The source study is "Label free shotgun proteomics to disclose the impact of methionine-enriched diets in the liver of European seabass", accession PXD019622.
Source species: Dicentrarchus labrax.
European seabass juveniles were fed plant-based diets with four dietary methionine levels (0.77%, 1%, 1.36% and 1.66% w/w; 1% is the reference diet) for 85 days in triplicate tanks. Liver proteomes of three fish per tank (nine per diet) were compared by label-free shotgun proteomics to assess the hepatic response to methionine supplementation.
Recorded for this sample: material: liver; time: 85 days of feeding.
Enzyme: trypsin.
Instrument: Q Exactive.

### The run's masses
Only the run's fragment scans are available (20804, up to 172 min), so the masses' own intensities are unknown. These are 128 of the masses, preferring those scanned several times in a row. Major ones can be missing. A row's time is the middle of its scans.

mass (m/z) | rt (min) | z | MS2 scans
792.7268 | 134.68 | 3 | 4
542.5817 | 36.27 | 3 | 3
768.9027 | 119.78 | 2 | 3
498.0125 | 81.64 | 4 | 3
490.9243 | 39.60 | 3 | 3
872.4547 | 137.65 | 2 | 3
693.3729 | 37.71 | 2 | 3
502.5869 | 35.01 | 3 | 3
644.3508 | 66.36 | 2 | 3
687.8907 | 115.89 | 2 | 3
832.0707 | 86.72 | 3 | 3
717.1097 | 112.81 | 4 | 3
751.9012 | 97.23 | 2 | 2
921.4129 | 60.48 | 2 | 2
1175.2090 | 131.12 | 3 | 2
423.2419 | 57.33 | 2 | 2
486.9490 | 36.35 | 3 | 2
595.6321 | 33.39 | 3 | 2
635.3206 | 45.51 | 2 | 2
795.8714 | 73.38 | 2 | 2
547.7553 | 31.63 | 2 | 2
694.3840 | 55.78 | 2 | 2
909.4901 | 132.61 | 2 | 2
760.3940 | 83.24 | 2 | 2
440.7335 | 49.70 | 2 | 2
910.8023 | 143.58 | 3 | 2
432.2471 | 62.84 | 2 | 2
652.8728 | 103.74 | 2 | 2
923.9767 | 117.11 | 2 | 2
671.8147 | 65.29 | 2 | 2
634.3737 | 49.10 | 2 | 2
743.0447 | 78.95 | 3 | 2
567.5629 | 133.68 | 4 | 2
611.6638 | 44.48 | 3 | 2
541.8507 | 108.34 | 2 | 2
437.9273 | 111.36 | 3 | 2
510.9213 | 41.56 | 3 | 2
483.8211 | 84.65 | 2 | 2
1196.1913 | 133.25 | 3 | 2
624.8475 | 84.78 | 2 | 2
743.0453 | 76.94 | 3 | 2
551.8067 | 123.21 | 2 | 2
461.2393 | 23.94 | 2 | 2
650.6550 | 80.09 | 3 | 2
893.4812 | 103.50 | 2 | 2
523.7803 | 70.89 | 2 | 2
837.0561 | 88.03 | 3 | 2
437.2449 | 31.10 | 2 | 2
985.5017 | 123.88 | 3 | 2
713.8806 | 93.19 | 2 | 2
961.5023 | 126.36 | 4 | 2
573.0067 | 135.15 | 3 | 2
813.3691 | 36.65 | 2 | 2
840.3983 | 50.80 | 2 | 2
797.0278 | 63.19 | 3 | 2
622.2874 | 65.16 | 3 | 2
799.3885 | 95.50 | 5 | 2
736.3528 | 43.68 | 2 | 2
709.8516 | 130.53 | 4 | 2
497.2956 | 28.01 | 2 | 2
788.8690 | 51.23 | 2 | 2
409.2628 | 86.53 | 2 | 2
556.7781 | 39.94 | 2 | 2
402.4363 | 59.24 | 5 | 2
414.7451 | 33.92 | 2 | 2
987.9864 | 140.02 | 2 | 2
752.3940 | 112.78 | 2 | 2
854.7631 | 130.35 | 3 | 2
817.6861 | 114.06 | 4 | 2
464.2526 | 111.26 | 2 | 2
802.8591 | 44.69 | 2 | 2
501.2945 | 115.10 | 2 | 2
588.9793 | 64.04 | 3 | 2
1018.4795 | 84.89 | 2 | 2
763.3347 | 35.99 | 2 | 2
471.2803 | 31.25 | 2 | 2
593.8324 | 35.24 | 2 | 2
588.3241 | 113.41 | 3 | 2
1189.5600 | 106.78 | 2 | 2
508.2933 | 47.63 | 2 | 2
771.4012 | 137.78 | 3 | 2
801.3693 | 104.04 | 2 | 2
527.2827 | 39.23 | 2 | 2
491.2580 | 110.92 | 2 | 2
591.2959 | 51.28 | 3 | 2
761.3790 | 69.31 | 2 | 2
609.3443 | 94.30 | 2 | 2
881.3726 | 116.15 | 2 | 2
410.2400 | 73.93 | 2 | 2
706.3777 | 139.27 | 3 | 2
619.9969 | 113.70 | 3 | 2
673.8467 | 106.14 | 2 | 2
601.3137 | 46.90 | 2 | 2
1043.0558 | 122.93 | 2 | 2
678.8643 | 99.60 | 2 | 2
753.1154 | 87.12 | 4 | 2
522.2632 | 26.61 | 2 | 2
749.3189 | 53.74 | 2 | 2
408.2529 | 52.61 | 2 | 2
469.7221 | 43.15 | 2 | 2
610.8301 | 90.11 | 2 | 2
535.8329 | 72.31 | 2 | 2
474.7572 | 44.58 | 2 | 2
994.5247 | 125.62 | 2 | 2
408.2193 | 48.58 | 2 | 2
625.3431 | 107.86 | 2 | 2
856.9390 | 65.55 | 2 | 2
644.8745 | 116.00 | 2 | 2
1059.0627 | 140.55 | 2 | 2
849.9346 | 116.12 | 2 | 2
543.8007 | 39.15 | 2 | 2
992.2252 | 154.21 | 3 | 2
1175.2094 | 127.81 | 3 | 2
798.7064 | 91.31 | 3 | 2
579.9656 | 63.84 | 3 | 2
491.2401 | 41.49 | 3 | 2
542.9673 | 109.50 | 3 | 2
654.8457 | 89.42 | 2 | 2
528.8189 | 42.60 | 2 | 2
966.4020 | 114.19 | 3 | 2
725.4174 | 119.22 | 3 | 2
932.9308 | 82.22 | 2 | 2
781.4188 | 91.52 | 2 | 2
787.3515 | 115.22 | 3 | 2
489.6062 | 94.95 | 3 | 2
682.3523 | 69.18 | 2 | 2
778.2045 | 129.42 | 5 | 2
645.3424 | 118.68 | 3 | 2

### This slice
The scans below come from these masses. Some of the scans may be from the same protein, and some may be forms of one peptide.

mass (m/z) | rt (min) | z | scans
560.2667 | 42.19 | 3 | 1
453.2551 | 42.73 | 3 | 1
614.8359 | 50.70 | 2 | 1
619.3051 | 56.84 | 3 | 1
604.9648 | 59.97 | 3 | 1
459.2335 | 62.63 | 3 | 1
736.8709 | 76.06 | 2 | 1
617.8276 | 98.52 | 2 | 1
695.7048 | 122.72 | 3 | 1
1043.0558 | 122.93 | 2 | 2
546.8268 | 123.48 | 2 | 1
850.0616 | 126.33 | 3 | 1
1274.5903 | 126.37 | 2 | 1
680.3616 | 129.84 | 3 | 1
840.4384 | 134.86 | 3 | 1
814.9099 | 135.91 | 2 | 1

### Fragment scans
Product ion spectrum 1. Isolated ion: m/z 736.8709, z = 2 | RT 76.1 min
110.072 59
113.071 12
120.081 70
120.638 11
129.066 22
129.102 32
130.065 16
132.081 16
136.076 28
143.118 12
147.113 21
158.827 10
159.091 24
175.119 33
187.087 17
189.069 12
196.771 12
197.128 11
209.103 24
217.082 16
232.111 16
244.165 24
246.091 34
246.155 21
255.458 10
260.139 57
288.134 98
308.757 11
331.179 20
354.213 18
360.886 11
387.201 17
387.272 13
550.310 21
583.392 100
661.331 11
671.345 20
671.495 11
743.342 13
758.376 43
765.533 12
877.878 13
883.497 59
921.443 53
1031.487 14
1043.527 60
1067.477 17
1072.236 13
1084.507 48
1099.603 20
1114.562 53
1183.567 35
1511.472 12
Peptide: GMGLAC[Carbamidomethyl]GQDPVLVR
Conf.: secure
Protein: Dihydropyrimidine dehydrogenase [NADP(+)] (dpydb, A0A8C4DAH5)
Labelled peaks: 175.12 y1, 387.27 y3, 583.39 y5, 883.50 y8, 1043.53 y9, 1114.56 y10, 189.07 b2, 246.09 b3

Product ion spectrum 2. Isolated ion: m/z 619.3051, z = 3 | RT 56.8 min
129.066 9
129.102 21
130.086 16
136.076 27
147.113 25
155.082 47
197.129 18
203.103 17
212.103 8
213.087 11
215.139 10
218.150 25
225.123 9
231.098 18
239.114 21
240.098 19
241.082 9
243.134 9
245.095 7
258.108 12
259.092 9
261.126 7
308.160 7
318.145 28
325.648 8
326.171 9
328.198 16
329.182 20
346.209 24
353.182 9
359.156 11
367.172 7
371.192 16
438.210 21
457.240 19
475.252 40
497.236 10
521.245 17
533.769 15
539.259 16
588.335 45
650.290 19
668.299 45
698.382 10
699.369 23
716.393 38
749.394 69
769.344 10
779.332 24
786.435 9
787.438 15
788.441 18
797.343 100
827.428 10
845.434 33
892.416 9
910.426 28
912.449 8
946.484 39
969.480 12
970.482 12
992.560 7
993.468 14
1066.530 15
Peptide: HTQATEELTEQLEQAK
Conf.: secure
Protein: Myosin heavy chain 11 (myh11a, A0A8C4HPL7)
Labelled peaks: 147.11 y1, 218.15 y2, 346.21 y3, 475.25 y4, 588.34 y5, 716.39 y6, 845.43 y7, 946.48 y8, 239.11 b2, 367.17 b3, 438.21 b4, 539.26 b5, 668.30 b6, 797.34 b7, 910.43 b8, 129.10 y1-18, 130.09 y1-17, 328.20 y3-18, 329.18 y3-17, 457.24 y4-18, 698.38 y6-18, 699.37 y6-17, 827.43 y7-18, 521.25 b5-18, 261.13 b5-18(2+), 650.29 b6-18, 325.65 b6-18(2+), 779.33 b7-18, 892.42 b8-18, 993.47 b9-18, 497.24 b9-18(2+), 769.34 a7, 197.13 internal LT-18, 203.10 internal TE-28, 213.09 internal TE-18, 215.14 internal LT, 225.12 internal EL-18, 231.10 internal TE, 240.10 internal EQ-18, 241.08 internal EE-18, 243.13 internal EL, 258.11 internal EQ, 259.09 internal EE, 353.18 internal EQL-18, 359.16 internal TEQ, 371.19 internal EQL

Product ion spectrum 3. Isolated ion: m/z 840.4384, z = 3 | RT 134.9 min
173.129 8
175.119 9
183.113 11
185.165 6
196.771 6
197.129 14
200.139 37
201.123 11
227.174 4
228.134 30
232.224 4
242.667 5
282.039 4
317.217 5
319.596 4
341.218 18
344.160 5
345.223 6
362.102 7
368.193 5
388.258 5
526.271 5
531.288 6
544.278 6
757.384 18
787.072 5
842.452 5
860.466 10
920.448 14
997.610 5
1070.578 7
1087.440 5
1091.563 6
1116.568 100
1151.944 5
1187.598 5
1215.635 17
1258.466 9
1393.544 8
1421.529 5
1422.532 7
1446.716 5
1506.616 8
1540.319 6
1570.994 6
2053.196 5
Peptide: NLLSDTPYTVTVVPVYPEGEGLR
Conf.: probable
Protein: Collagen alpha-1(XII) chain (COL12A1, A0A8C4ID54)
Labelled peaks: 175.12 y1, 345.22 y3, 531.29 y5, 757.38 y7, 920.45 y8, 1116.57 y10, 1215.64 y11, 228.13 b2, 341.22 b3, 1187.60 b11-18, 200.14 a2, 173.13 internal LS-28, 183.11 internal LS-18, 197.13 internal VP, 201.12 internal LS, 227.17 internal LL

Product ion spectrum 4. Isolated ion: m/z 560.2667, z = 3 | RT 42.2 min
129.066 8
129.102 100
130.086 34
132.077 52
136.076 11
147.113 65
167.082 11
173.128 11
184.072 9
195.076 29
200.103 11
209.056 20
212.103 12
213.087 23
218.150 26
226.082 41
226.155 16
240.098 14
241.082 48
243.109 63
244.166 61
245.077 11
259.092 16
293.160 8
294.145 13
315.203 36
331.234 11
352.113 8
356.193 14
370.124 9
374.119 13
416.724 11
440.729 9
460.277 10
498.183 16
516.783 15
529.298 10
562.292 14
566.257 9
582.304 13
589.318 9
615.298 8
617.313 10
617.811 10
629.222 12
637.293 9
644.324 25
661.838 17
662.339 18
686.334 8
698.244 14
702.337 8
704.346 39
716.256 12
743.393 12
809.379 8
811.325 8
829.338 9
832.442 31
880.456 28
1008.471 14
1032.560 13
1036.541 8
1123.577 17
Peptide: QEEEMSLKDEELAK
Conf.: secure
Protein: Myosin heavy chain 11 (myh11a, A0A8C4HPL7)
Labelled peaks: 147.11 y1, 218.15 y2, 331.23 y3, 460.28 y4, 589.32 y5, 704.35 y6, 832.44 y7, 416.72 y7(2+), 1032.56 y9, 516.78 y9(2+), 582.30 y10(2+), 129.10 y1-18, 130.09 y1-17, 686.33 y6-18, 702.34 y12-18(2+), 240.10 b2-18, 241.08 b2-17, 370.12 b3-17, 498.18 b4-18, 629.22 b5-18, 716.26 b6-18, 829.34 b7-18, 374.12 internal DEE
Likely interfering peptide: NQIAQSGVHVDVDAPK/3 at m/z 559.96, with 243.11 b2, 244.17 y2, 315.20 y3, 356.19 b3, 529.30 y5, 644.32 y6, 743.39 y7, 880.46 y8, 1036.54 y10, 1123.58 y11

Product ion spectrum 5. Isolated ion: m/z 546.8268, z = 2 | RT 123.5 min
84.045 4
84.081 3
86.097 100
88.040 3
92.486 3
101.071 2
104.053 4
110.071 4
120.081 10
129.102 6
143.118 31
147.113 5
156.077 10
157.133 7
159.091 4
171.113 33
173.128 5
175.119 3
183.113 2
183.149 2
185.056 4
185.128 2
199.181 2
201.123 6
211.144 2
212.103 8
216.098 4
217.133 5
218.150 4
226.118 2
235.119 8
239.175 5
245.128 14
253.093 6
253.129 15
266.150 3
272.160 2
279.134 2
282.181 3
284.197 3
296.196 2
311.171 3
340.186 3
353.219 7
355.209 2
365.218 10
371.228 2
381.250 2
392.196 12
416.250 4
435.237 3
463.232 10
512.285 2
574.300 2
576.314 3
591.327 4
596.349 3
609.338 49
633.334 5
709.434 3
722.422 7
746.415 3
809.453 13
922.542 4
Peptide: VAISIPFFAK
Conf.: secure
Protein: Dihydropyrimidine dehydrogenase [NADP(+)] (dpydb, A0A8C4DAH5)
Labelled peaks: 147.11 y1, 218.15 y2, 365.22 y3, 512.29 y4, 609.34 y5, 722.42 y6, 809.45 y7, 922.54 y8, 171.11 b2, 284.20 b3, 371.23 b4, 129.10 y1-18, 201.12 y2-17, 353.22 b4-18, 143.12 a2, 157.13 internal AI-28, 183.15 internal IP-28, 185.13 internal AI, 211.14 internal IP, 217.13 internal PF-28, 245.13 internal PF, 272.16 internal AIS, 392.20 internal PFF, 463.23 internal PFFA, 84.08 immonium K-17, 86.10 immonium L/I, 120.08 immonium F

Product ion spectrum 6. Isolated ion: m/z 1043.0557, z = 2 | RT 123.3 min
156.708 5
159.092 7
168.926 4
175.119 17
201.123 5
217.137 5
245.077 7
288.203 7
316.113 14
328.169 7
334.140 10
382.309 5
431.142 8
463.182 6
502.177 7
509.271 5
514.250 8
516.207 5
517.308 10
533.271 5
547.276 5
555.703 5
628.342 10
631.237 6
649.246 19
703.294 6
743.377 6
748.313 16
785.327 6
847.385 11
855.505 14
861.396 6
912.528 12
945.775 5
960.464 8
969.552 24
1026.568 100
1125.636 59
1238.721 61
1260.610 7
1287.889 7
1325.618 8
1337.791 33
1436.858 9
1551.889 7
Peptide: FADEADVVIVGGGPAGLSAAIR
Conf.: secure
Protein: Electron transfer flavoprotein-ubiquinone oxidoreductase (etfdh, A0A8C4HPZ1)
Labelled peaks: 175.12 y1, 288.20 y2, 517.31 y5, 855.51 y9, 912.53 y10, 969.55 y11, 1026.57 y12, 1125.64 y13, 1238.72 y14, 1337.79 y15, 1436.86 y16, 1551.89 y17, 334.14 b3, 463.18 b4, 649.25 b6, 748.31 b7, 847.39 b8, 960.46 b9, 516.21 b5-18, 631.24 b6-18, 201.12 internal LS, 245.08 internal DE, 316.11 internal ADE, 431.14 internal DEAD

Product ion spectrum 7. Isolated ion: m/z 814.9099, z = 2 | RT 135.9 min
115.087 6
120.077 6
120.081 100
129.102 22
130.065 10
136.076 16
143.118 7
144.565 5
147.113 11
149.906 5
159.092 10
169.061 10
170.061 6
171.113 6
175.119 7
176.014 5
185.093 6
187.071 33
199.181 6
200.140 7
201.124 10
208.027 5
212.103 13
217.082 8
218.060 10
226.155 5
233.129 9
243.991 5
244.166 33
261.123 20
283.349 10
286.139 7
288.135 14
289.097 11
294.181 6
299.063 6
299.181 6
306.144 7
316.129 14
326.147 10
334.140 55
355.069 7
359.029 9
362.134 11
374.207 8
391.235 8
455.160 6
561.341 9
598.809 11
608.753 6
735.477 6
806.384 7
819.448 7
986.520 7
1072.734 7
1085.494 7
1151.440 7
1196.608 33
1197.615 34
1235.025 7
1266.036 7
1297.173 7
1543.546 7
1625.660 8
Peptide: EGFVPNNYFGLFPK
Conf.: secure
Protein: Protein phosphatase 1, regulatory subunit 13 like (ppp1r13l, A0A8C4DY29)
Labelled peaks: 147.11 y1, 244.17 y2, 391.24 y3, 561.34 y5, 1196.61 y10, 598.81 y10(2+), 187.07 b2, 334.14 b3, 129.10 y1-18, 226.16 y2-18, 374.21 y3-17, 169.06 b2-18, 316.13 b3-18, 306.14 a3, 143.12 internal GL-28, 171.11 internal GL, 212.10 internal PN, 326.15 internal PNN, 120.08 immonium F, 136.08 immonium Y, 1197.62 y10 M+1

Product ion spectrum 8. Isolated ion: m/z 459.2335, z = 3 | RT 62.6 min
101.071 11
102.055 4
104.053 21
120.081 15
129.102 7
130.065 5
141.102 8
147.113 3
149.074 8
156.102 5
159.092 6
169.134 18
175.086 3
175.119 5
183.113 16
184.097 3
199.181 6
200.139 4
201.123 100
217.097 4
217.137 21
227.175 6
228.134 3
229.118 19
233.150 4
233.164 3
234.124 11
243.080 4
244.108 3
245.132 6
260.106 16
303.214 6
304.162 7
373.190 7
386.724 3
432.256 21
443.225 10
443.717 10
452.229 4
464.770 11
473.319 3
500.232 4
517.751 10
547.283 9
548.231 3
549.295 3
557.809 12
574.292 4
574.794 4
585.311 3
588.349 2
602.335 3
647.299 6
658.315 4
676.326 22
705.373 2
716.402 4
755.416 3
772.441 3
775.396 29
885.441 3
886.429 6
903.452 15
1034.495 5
Peptide: DLIMQVEDERK
Conf.: secure
Protein: Myosin heavy chain 11 (myh11a, A0A8C4HPL7)
Labelled peaks: 147.11 y1, 303.21 y2, 432.26 y3, 547.28 y4, 676.33 y5, 775.40 y6, 903.45 y7, 452.23 y7(2+), 1034.50 y8, 517.75 y8(2+), 574.29 y9(2+), 229.12 b2, 129.10 y1-18, 658.32 y5-18, 885.44 y7-18, 886.43 y7-17, 443.23 y7-18(2+), 443.72 y7-17(2+), 201.12 a2, 199.18 internal LI-28, 200.14 internal QV-28, 217.14 internal IM-28, 227.18 internal LI, 228.13 internal QV, 245.13 internal IM, 260.11 internal MQ, 373.19 internal IMQ, 101.07 immonium Q, 102.06 immonium E, 104.05 immonium M, 574.79 y9(2+) M+1

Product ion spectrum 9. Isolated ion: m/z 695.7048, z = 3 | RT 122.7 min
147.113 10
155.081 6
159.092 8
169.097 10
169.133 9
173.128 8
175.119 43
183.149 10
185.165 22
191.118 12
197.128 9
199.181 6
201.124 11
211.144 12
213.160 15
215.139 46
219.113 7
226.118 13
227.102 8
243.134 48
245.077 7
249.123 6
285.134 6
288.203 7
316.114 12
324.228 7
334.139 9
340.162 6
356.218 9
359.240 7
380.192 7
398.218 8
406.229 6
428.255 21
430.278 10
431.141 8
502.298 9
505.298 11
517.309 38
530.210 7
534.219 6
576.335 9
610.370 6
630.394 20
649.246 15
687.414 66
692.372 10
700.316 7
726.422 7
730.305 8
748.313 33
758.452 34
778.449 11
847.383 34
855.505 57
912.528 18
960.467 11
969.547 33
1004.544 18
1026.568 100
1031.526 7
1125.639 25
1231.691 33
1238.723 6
The same neutral mass as scan 6, at another charge. Recurring here: that scan's y2, y5, y9, y10, y11, y12, y13 and y14.
Peptide: FADEADVVIVGGGPAGLSAAIR
Conf.: secure
Protein: Electron transfer flavoprotein-ubiquinone oxidoreductase (etfdh, A0A8C4HPZ1)
Labelled peaks: 175.12 y1, 288.20 y2, 359.24 y3, 430.28 y4, 517.31 y5, 630.39 y6, 687.41 y7, 758.45 y8, 855.51 y9, 428.26 y9(2+), 912.53 y10, 969.55 y11, 1026.57 y12, 1125.64 y13, 1238.72 y14, 219.11 b2, 334.14 b3, 534.22 b5, 649.25 b6, 748.31 b7, 847.38 b8, 960.47 b9, 730.31 b7-18, 191.12 a2, 155.08 internal GP, 169.10 internal PA, 173.13 internal LS-28, 185.17 internal VI-28, 201.12 internal LS, 213.16 internal VI, 226.12 internal GPA, 245.08 internal DE, 316.11 internal ADE, 431.14 internal DEAD

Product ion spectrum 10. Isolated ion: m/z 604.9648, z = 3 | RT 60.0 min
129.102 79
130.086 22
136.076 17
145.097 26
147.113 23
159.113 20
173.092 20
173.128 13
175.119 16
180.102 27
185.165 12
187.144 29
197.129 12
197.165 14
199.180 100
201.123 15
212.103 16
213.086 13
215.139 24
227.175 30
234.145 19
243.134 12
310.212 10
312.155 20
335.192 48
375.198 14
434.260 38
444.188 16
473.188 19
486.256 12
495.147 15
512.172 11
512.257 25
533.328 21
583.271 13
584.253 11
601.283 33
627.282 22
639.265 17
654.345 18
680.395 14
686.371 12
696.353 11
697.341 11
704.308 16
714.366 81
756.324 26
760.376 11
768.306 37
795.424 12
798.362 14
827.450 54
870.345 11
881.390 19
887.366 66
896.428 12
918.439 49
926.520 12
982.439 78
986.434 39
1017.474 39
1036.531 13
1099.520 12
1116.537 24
Peptide: KLEDDILVMEDHNNK
Conf.: secure
Protein: Myosin heavy chain 11 (myh11a, A0A8C4HPL7)
Labelled peaks: 147.11 y1, 375.20 y3, 512.26 y4, 627.28 y5, 756.32 y6, 887.37 y7, 444.19 y7(2+), 986.43 y8, 1099.52 y9, 486.26 b4, 601.28 b5, 714.37 b6, 827.45 b7, 926.52 b8, 129.10 y1-18, 130.09 y1-17, 870.35 y7-17, 583.27 b5-18, 584.25 b5-17, 696.35 b6-18, 697.34 b6-17, 686.37 a6, 473.19 internal LEDD

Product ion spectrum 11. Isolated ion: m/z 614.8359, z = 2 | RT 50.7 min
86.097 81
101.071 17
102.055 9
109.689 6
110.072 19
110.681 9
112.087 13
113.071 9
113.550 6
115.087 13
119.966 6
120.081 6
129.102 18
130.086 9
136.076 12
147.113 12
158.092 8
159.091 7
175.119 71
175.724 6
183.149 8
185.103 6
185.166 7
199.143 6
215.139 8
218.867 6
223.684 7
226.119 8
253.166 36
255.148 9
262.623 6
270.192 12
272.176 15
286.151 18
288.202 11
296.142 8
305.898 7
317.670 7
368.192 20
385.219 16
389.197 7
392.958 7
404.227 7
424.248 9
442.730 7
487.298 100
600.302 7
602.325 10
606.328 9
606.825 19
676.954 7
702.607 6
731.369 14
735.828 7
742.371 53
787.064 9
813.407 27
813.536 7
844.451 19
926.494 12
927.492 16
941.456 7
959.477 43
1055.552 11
Peptide: IRDEEVAQLR
Conf.: uncertain
Could also be: IDREEVAQLR - outside chance
Labelled peaks, taking the likeliest candidate: 175.12 y1, 288.20 y2, 487.30 y4, 844.45 y7, 959.48 y8, 270.19 b2, 385.22 b3, 742.37 b6, 813.41 b7, 158.09 y1-17, 253.17 b2-17, 368.19 b3-17, 86.10 immonium L/I, 101.07 immonium Q, 102.06 immonium E, 112.09 immonium R-17

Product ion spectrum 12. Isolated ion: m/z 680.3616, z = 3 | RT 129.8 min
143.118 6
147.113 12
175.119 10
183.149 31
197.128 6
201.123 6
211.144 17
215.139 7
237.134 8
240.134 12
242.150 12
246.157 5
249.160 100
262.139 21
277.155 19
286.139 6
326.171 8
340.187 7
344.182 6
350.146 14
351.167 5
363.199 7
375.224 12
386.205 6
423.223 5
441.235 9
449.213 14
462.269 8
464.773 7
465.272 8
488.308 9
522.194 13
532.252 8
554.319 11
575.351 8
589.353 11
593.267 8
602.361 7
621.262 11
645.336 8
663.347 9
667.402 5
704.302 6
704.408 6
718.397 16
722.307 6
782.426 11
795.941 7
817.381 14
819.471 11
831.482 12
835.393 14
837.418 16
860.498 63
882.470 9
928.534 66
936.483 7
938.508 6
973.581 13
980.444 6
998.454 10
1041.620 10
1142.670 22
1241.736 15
Peptide: YLGDPDHVTIPLETLLDK
Conf.: secure
Protein: Gamma-glutamyltransferase YwrD (LOC127350646, A0A8C4EJ65)
Labelled peaks: 147.11 y1, 262.14 y2, 375.22 y3, 488.31 y4, 589.35 y5, 718.40 y6, 831.48 y7, 928.53 y8, 464.77 y8(2+), 1041.62 y9, 1142.67 y10, 1241.74 y11, 795.94 y14(2+), 938.51 y17(2+), 277.16 b2, 449.21 b8(2+), 998.45 b9, 980.44 b9-18, 249.16 a2, 183.15 internal IP-28, 197.13 internal TI-18, 201.12 internal VT, 211.14 internal IP, 215.14 internal TI, 237.13 internal HV, 286.14 internal LGD, 326.17 internal LET-18, 340.19 internal PLE, 344.18 internal LET, 350.15 internal PDH, 441.24 internal PLET, 554.32 internal PLETL, 663.35 internal PDHVTI, 667.40 internal PLETLL, 465.27 y8(2+) M+1

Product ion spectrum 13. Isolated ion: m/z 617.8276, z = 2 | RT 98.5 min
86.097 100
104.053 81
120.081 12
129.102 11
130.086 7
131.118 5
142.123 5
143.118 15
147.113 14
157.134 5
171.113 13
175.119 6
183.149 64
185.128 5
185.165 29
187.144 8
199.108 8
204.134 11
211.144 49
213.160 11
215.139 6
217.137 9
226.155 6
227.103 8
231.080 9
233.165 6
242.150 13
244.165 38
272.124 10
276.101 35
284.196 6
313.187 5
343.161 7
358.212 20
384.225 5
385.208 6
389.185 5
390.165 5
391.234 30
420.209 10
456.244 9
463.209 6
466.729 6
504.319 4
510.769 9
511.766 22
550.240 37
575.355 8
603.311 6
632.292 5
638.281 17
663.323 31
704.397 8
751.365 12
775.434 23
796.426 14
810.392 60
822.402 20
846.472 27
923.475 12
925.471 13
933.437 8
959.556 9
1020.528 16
Peptide: SGMLAAEAIFPK
Conf.: secure
Protein: Electron transfer flavoprotein-ubiquinone oxidoreductase (etfdh, A0A8C4HPZ1)
Labelled peaks: 147.11 y1, 244.17 y2, 391.23 y3, 504.32 y4, 575.36 y5, 704.40 y6, 775.43 y7, 846.47 y8, 959.56 y9, 276.10 b3, 389.19 b4, 129.10 y1-18, 130.09 y1-17, 226.16 y2-18, 272.12 internal AAE, 343.16 internal AAEA, 358.21 internal IFP, 385.21 internal LAAE, 86.10 immonium L/I, 104.05 immonium M, 120.08 immonium F
Likely interfering peptide: VLPLFISQC[Carbamidomethyl]R/2 at m/z 616.84, with 175.12 y1, 213.16 b2, 463.21 y3, 550.24 y4, 663.32 y5, 810.39 y6, 923.48 y7, 1020.53 y8

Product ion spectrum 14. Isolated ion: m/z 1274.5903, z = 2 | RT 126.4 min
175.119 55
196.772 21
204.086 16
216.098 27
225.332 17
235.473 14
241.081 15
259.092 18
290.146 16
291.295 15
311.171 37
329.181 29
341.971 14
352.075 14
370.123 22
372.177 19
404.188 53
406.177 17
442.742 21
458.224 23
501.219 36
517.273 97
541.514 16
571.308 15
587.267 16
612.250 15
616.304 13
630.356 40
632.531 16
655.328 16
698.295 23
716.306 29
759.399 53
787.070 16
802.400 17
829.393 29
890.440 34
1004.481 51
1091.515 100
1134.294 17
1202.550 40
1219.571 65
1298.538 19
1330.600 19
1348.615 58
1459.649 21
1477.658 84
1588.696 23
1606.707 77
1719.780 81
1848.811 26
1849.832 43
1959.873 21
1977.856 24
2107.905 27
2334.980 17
Peptide: ISQLEEELEEEQSNMEILNDR
Conf.: secure
Protein: Myosin heavy chain 11 (myh11a, A0A8C4HPL7)
Labelled peaks: 175.12 y1, 290.15 y2, 404.19 y3, 517.27 y4, 630.36 y5, 759.40 y6, 890.44 y7, 1004.48 y8, 1091.52 y9, 1219.57 y10, 1348.62 y11, 1477.66 y12, 1606.71 y13, 1719.78 y14, 1848.81 y15, 1977.86 y16, 329.18 b3, 571.31 b5, 829.39 b7, 1202.55 y10-17, 1330.60 y11-18, 1459.65 y12-18, 1588.70 y13-18, 1959.87 y16-18, 311.17 b3-18, 216.10 internal SQ, 241.08 internal EE-18, 259.09 internal EE, 372.18 internal LEE, 458.22 internal SQLE, 501.22 internal LEEE

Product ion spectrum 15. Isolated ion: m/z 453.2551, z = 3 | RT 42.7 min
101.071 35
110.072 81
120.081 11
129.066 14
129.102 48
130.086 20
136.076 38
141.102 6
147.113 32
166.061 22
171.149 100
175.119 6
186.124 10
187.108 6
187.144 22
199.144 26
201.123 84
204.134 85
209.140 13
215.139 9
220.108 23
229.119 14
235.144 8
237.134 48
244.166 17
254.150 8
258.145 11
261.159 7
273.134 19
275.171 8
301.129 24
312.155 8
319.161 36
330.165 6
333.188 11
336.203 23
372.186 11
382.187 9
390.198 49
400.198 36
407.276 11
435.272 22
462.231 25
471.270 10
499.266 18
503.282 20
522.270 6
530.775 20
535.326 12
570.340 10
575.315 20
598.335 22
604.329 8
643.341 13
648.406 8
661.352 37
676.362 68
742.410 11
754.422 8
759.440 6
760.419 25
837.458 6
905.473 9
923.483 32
Peptide: VVVHYVGTLADGK
Conf.: secure
Protein: peptidylprolyl isomerase (LOC127377443, A0A8C4IBI9)
Labelled peaks: 147.11 y1, 204.13 y2, 319.16 y3, 390.20 y4, 503.28 y5, 604.33 y6, 661.35 y7, 760.42 y8, 923.48 y9, 530.78 y10(2+), 199.14 b2, 435.27 b4, 598.34 b5, 754.42 b7, 129.10 y1-18, 130.09 y1-17, 186.12 y2-18, 187.11 y2-17, 372.19 y4-18, 643.34 y7-18, 742.41 y8-18, 905.47 y9-18, 837.46 b8-18, 171.15 a2, 407.28 a4, 570.34 a5, 187.14 internal TL-28, 209.14 internal VH-28, 215.14 internal TL, 237.13 internal VH, 258.15 internal VGT, 273.13 internal HY-28, 301.13 internal HY, 336.20 internal VVH, 400.20 internal VHY, 499.27 internal VVHY, 110.07 immonium H, 136.08 immonium Y

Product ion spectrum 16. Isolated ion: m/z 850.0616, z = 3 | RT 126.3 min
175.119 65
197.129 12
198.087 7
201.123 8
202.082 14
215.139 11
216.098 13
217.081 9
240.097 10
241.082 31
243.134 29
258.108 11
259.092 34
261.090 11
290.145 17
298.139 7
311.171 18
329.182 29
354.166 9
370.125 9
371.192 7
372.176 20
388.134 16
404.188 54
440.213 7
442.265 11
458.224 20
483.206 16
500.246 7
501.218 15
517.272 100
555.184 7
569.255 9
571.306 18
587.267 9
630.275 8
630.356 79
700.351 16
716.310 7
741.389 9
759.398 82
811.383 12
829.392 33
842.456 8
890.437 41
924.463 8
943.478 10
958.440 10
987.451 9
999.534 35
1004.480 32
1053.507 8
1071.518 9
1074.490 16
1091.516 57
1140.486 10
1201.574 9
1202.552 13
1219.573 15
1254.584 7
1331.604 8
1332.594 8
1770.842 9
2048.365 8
Same neutral mass as scan 14, at another charge and at about the same time. The peaks in common include scan 14's y3, y4, y5, y6, y7, y8, y9 and y10.
Peptide: ISQLEEELEEEQSNMEILNDR
Conf.: secure
Protein: Myosin heavy chain 11 (myh11a, A0A8C4HPL7)
Labelled peaks: 175.12 y1, 290.15 y2, 404.19 y3, 517.27 y4, 630.36 y5, 759.40 y6, 890.44 y7, 1004.48 y8, 1091.52 y9, 1219.57 y10, 201.12 b2, 329.18 b3, 442.27 b4, 571.31 b5, 700.35 b6, 829.39 b7, 1071.52 b9, 500.25 y4-17, 741.39 y6-18, 987.45 y8-17, 1074.49 y9-17, 1202.55 y10-17, 311.17 b3-18, 811.38 b7-18, 924.46 b8-18, 1053.51 b9-18, 198.09 internal SQ-18, 202.08 internal SN, 215.14 internal LE-28, 216.10 internal SQ, 240.10 internal EQ-18, 241.08 internal EE-18, 243.13 internal LE, 258.11 internal EQ, 259.09 internal EE, 261.09 internal ME, 354.17 internal LEE-18, 370.13 internal EEE-18, 371.19 internal QLE, 372.18 internal LEE, 388.13 internal EEE, 458.22 internal SQLE, 501.22 internal LEEE

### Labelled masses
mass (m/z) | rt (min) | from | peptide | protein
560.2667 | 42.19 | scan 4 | QEEEMSLKDEELAK | myh11a
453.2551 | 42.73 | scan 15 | VVVHYVGTLADGK | peptidylprolyl isomerase (A0A8C4IBI9)
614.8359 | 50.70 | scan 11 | IRDEEVAQLR (uncertain) | -
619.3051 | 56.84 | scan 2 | HTQATEELTEQLEQAK | myh11a
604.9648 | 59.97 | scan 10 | KLEDDILVMEDHNNK | myh11a
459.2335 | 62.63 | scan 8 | DLIMQVEDERK | myh11a
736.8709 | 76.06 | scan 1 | GMGLAC[Carbamidomethyl]GQDPVLVR | dpydb
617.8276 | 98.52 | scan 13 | SGMLAAEAIFPK | etfdh
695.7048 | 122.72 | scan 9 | FADEADVVIVGGGPAGLSAAIR | etfdh
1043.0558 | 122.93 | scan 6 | FADEADVVIVGGGPAGLSAAIR | etfdh
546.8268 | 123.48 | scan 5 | VAISIPFFAK | dpydb
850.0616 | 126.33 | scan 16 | ISQLEEELEEEQSNMEILNDR | myh11a
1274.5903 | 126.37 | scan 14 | ISQLEEELEEEQSNMEILNDR | myh11a
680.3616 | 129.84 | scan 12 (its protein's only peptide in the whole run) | YLGDPDHVTIPLETLLDK | Gamma-glutamyltransferase YwrD (A0A8C4EJ65) (rests on one peptide)
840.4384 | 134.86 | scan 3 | NLLSDTPYTVTVVPVYPEGEGLR | COL12A1
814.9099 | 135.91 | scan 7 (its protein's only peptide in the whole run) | EGFVPNNYFGLFPK | ppp1r13l (rests on one peptide)

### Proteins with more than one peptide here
- Scans 1 and 5: 2 peptides of Dihydropyrimidine dehydrogenase [NADP(+)] (dpydb, A0A8C4DAH5). These scans cover residues 676-689 and 697-706 of its 1025 residues.
- Scans 2, 4, 8, 10, 14 and 16: 5 peptides of Myosin heavy chain 11 (myh11a, A0A8C4HPL7). These scans cover residues 857-870, 989-1003, 1208-1223, 1745-1765 and 1860-1870 of its 1943 residues.
- Scans 6, 9 and 13: 2 peptides of Electron transfer flavoprotein-ubiquinone oxidoreductase (etfdh, A0A8C4HPZ1). These scans cover residues 72-93 and 413-424 of its 624 residues.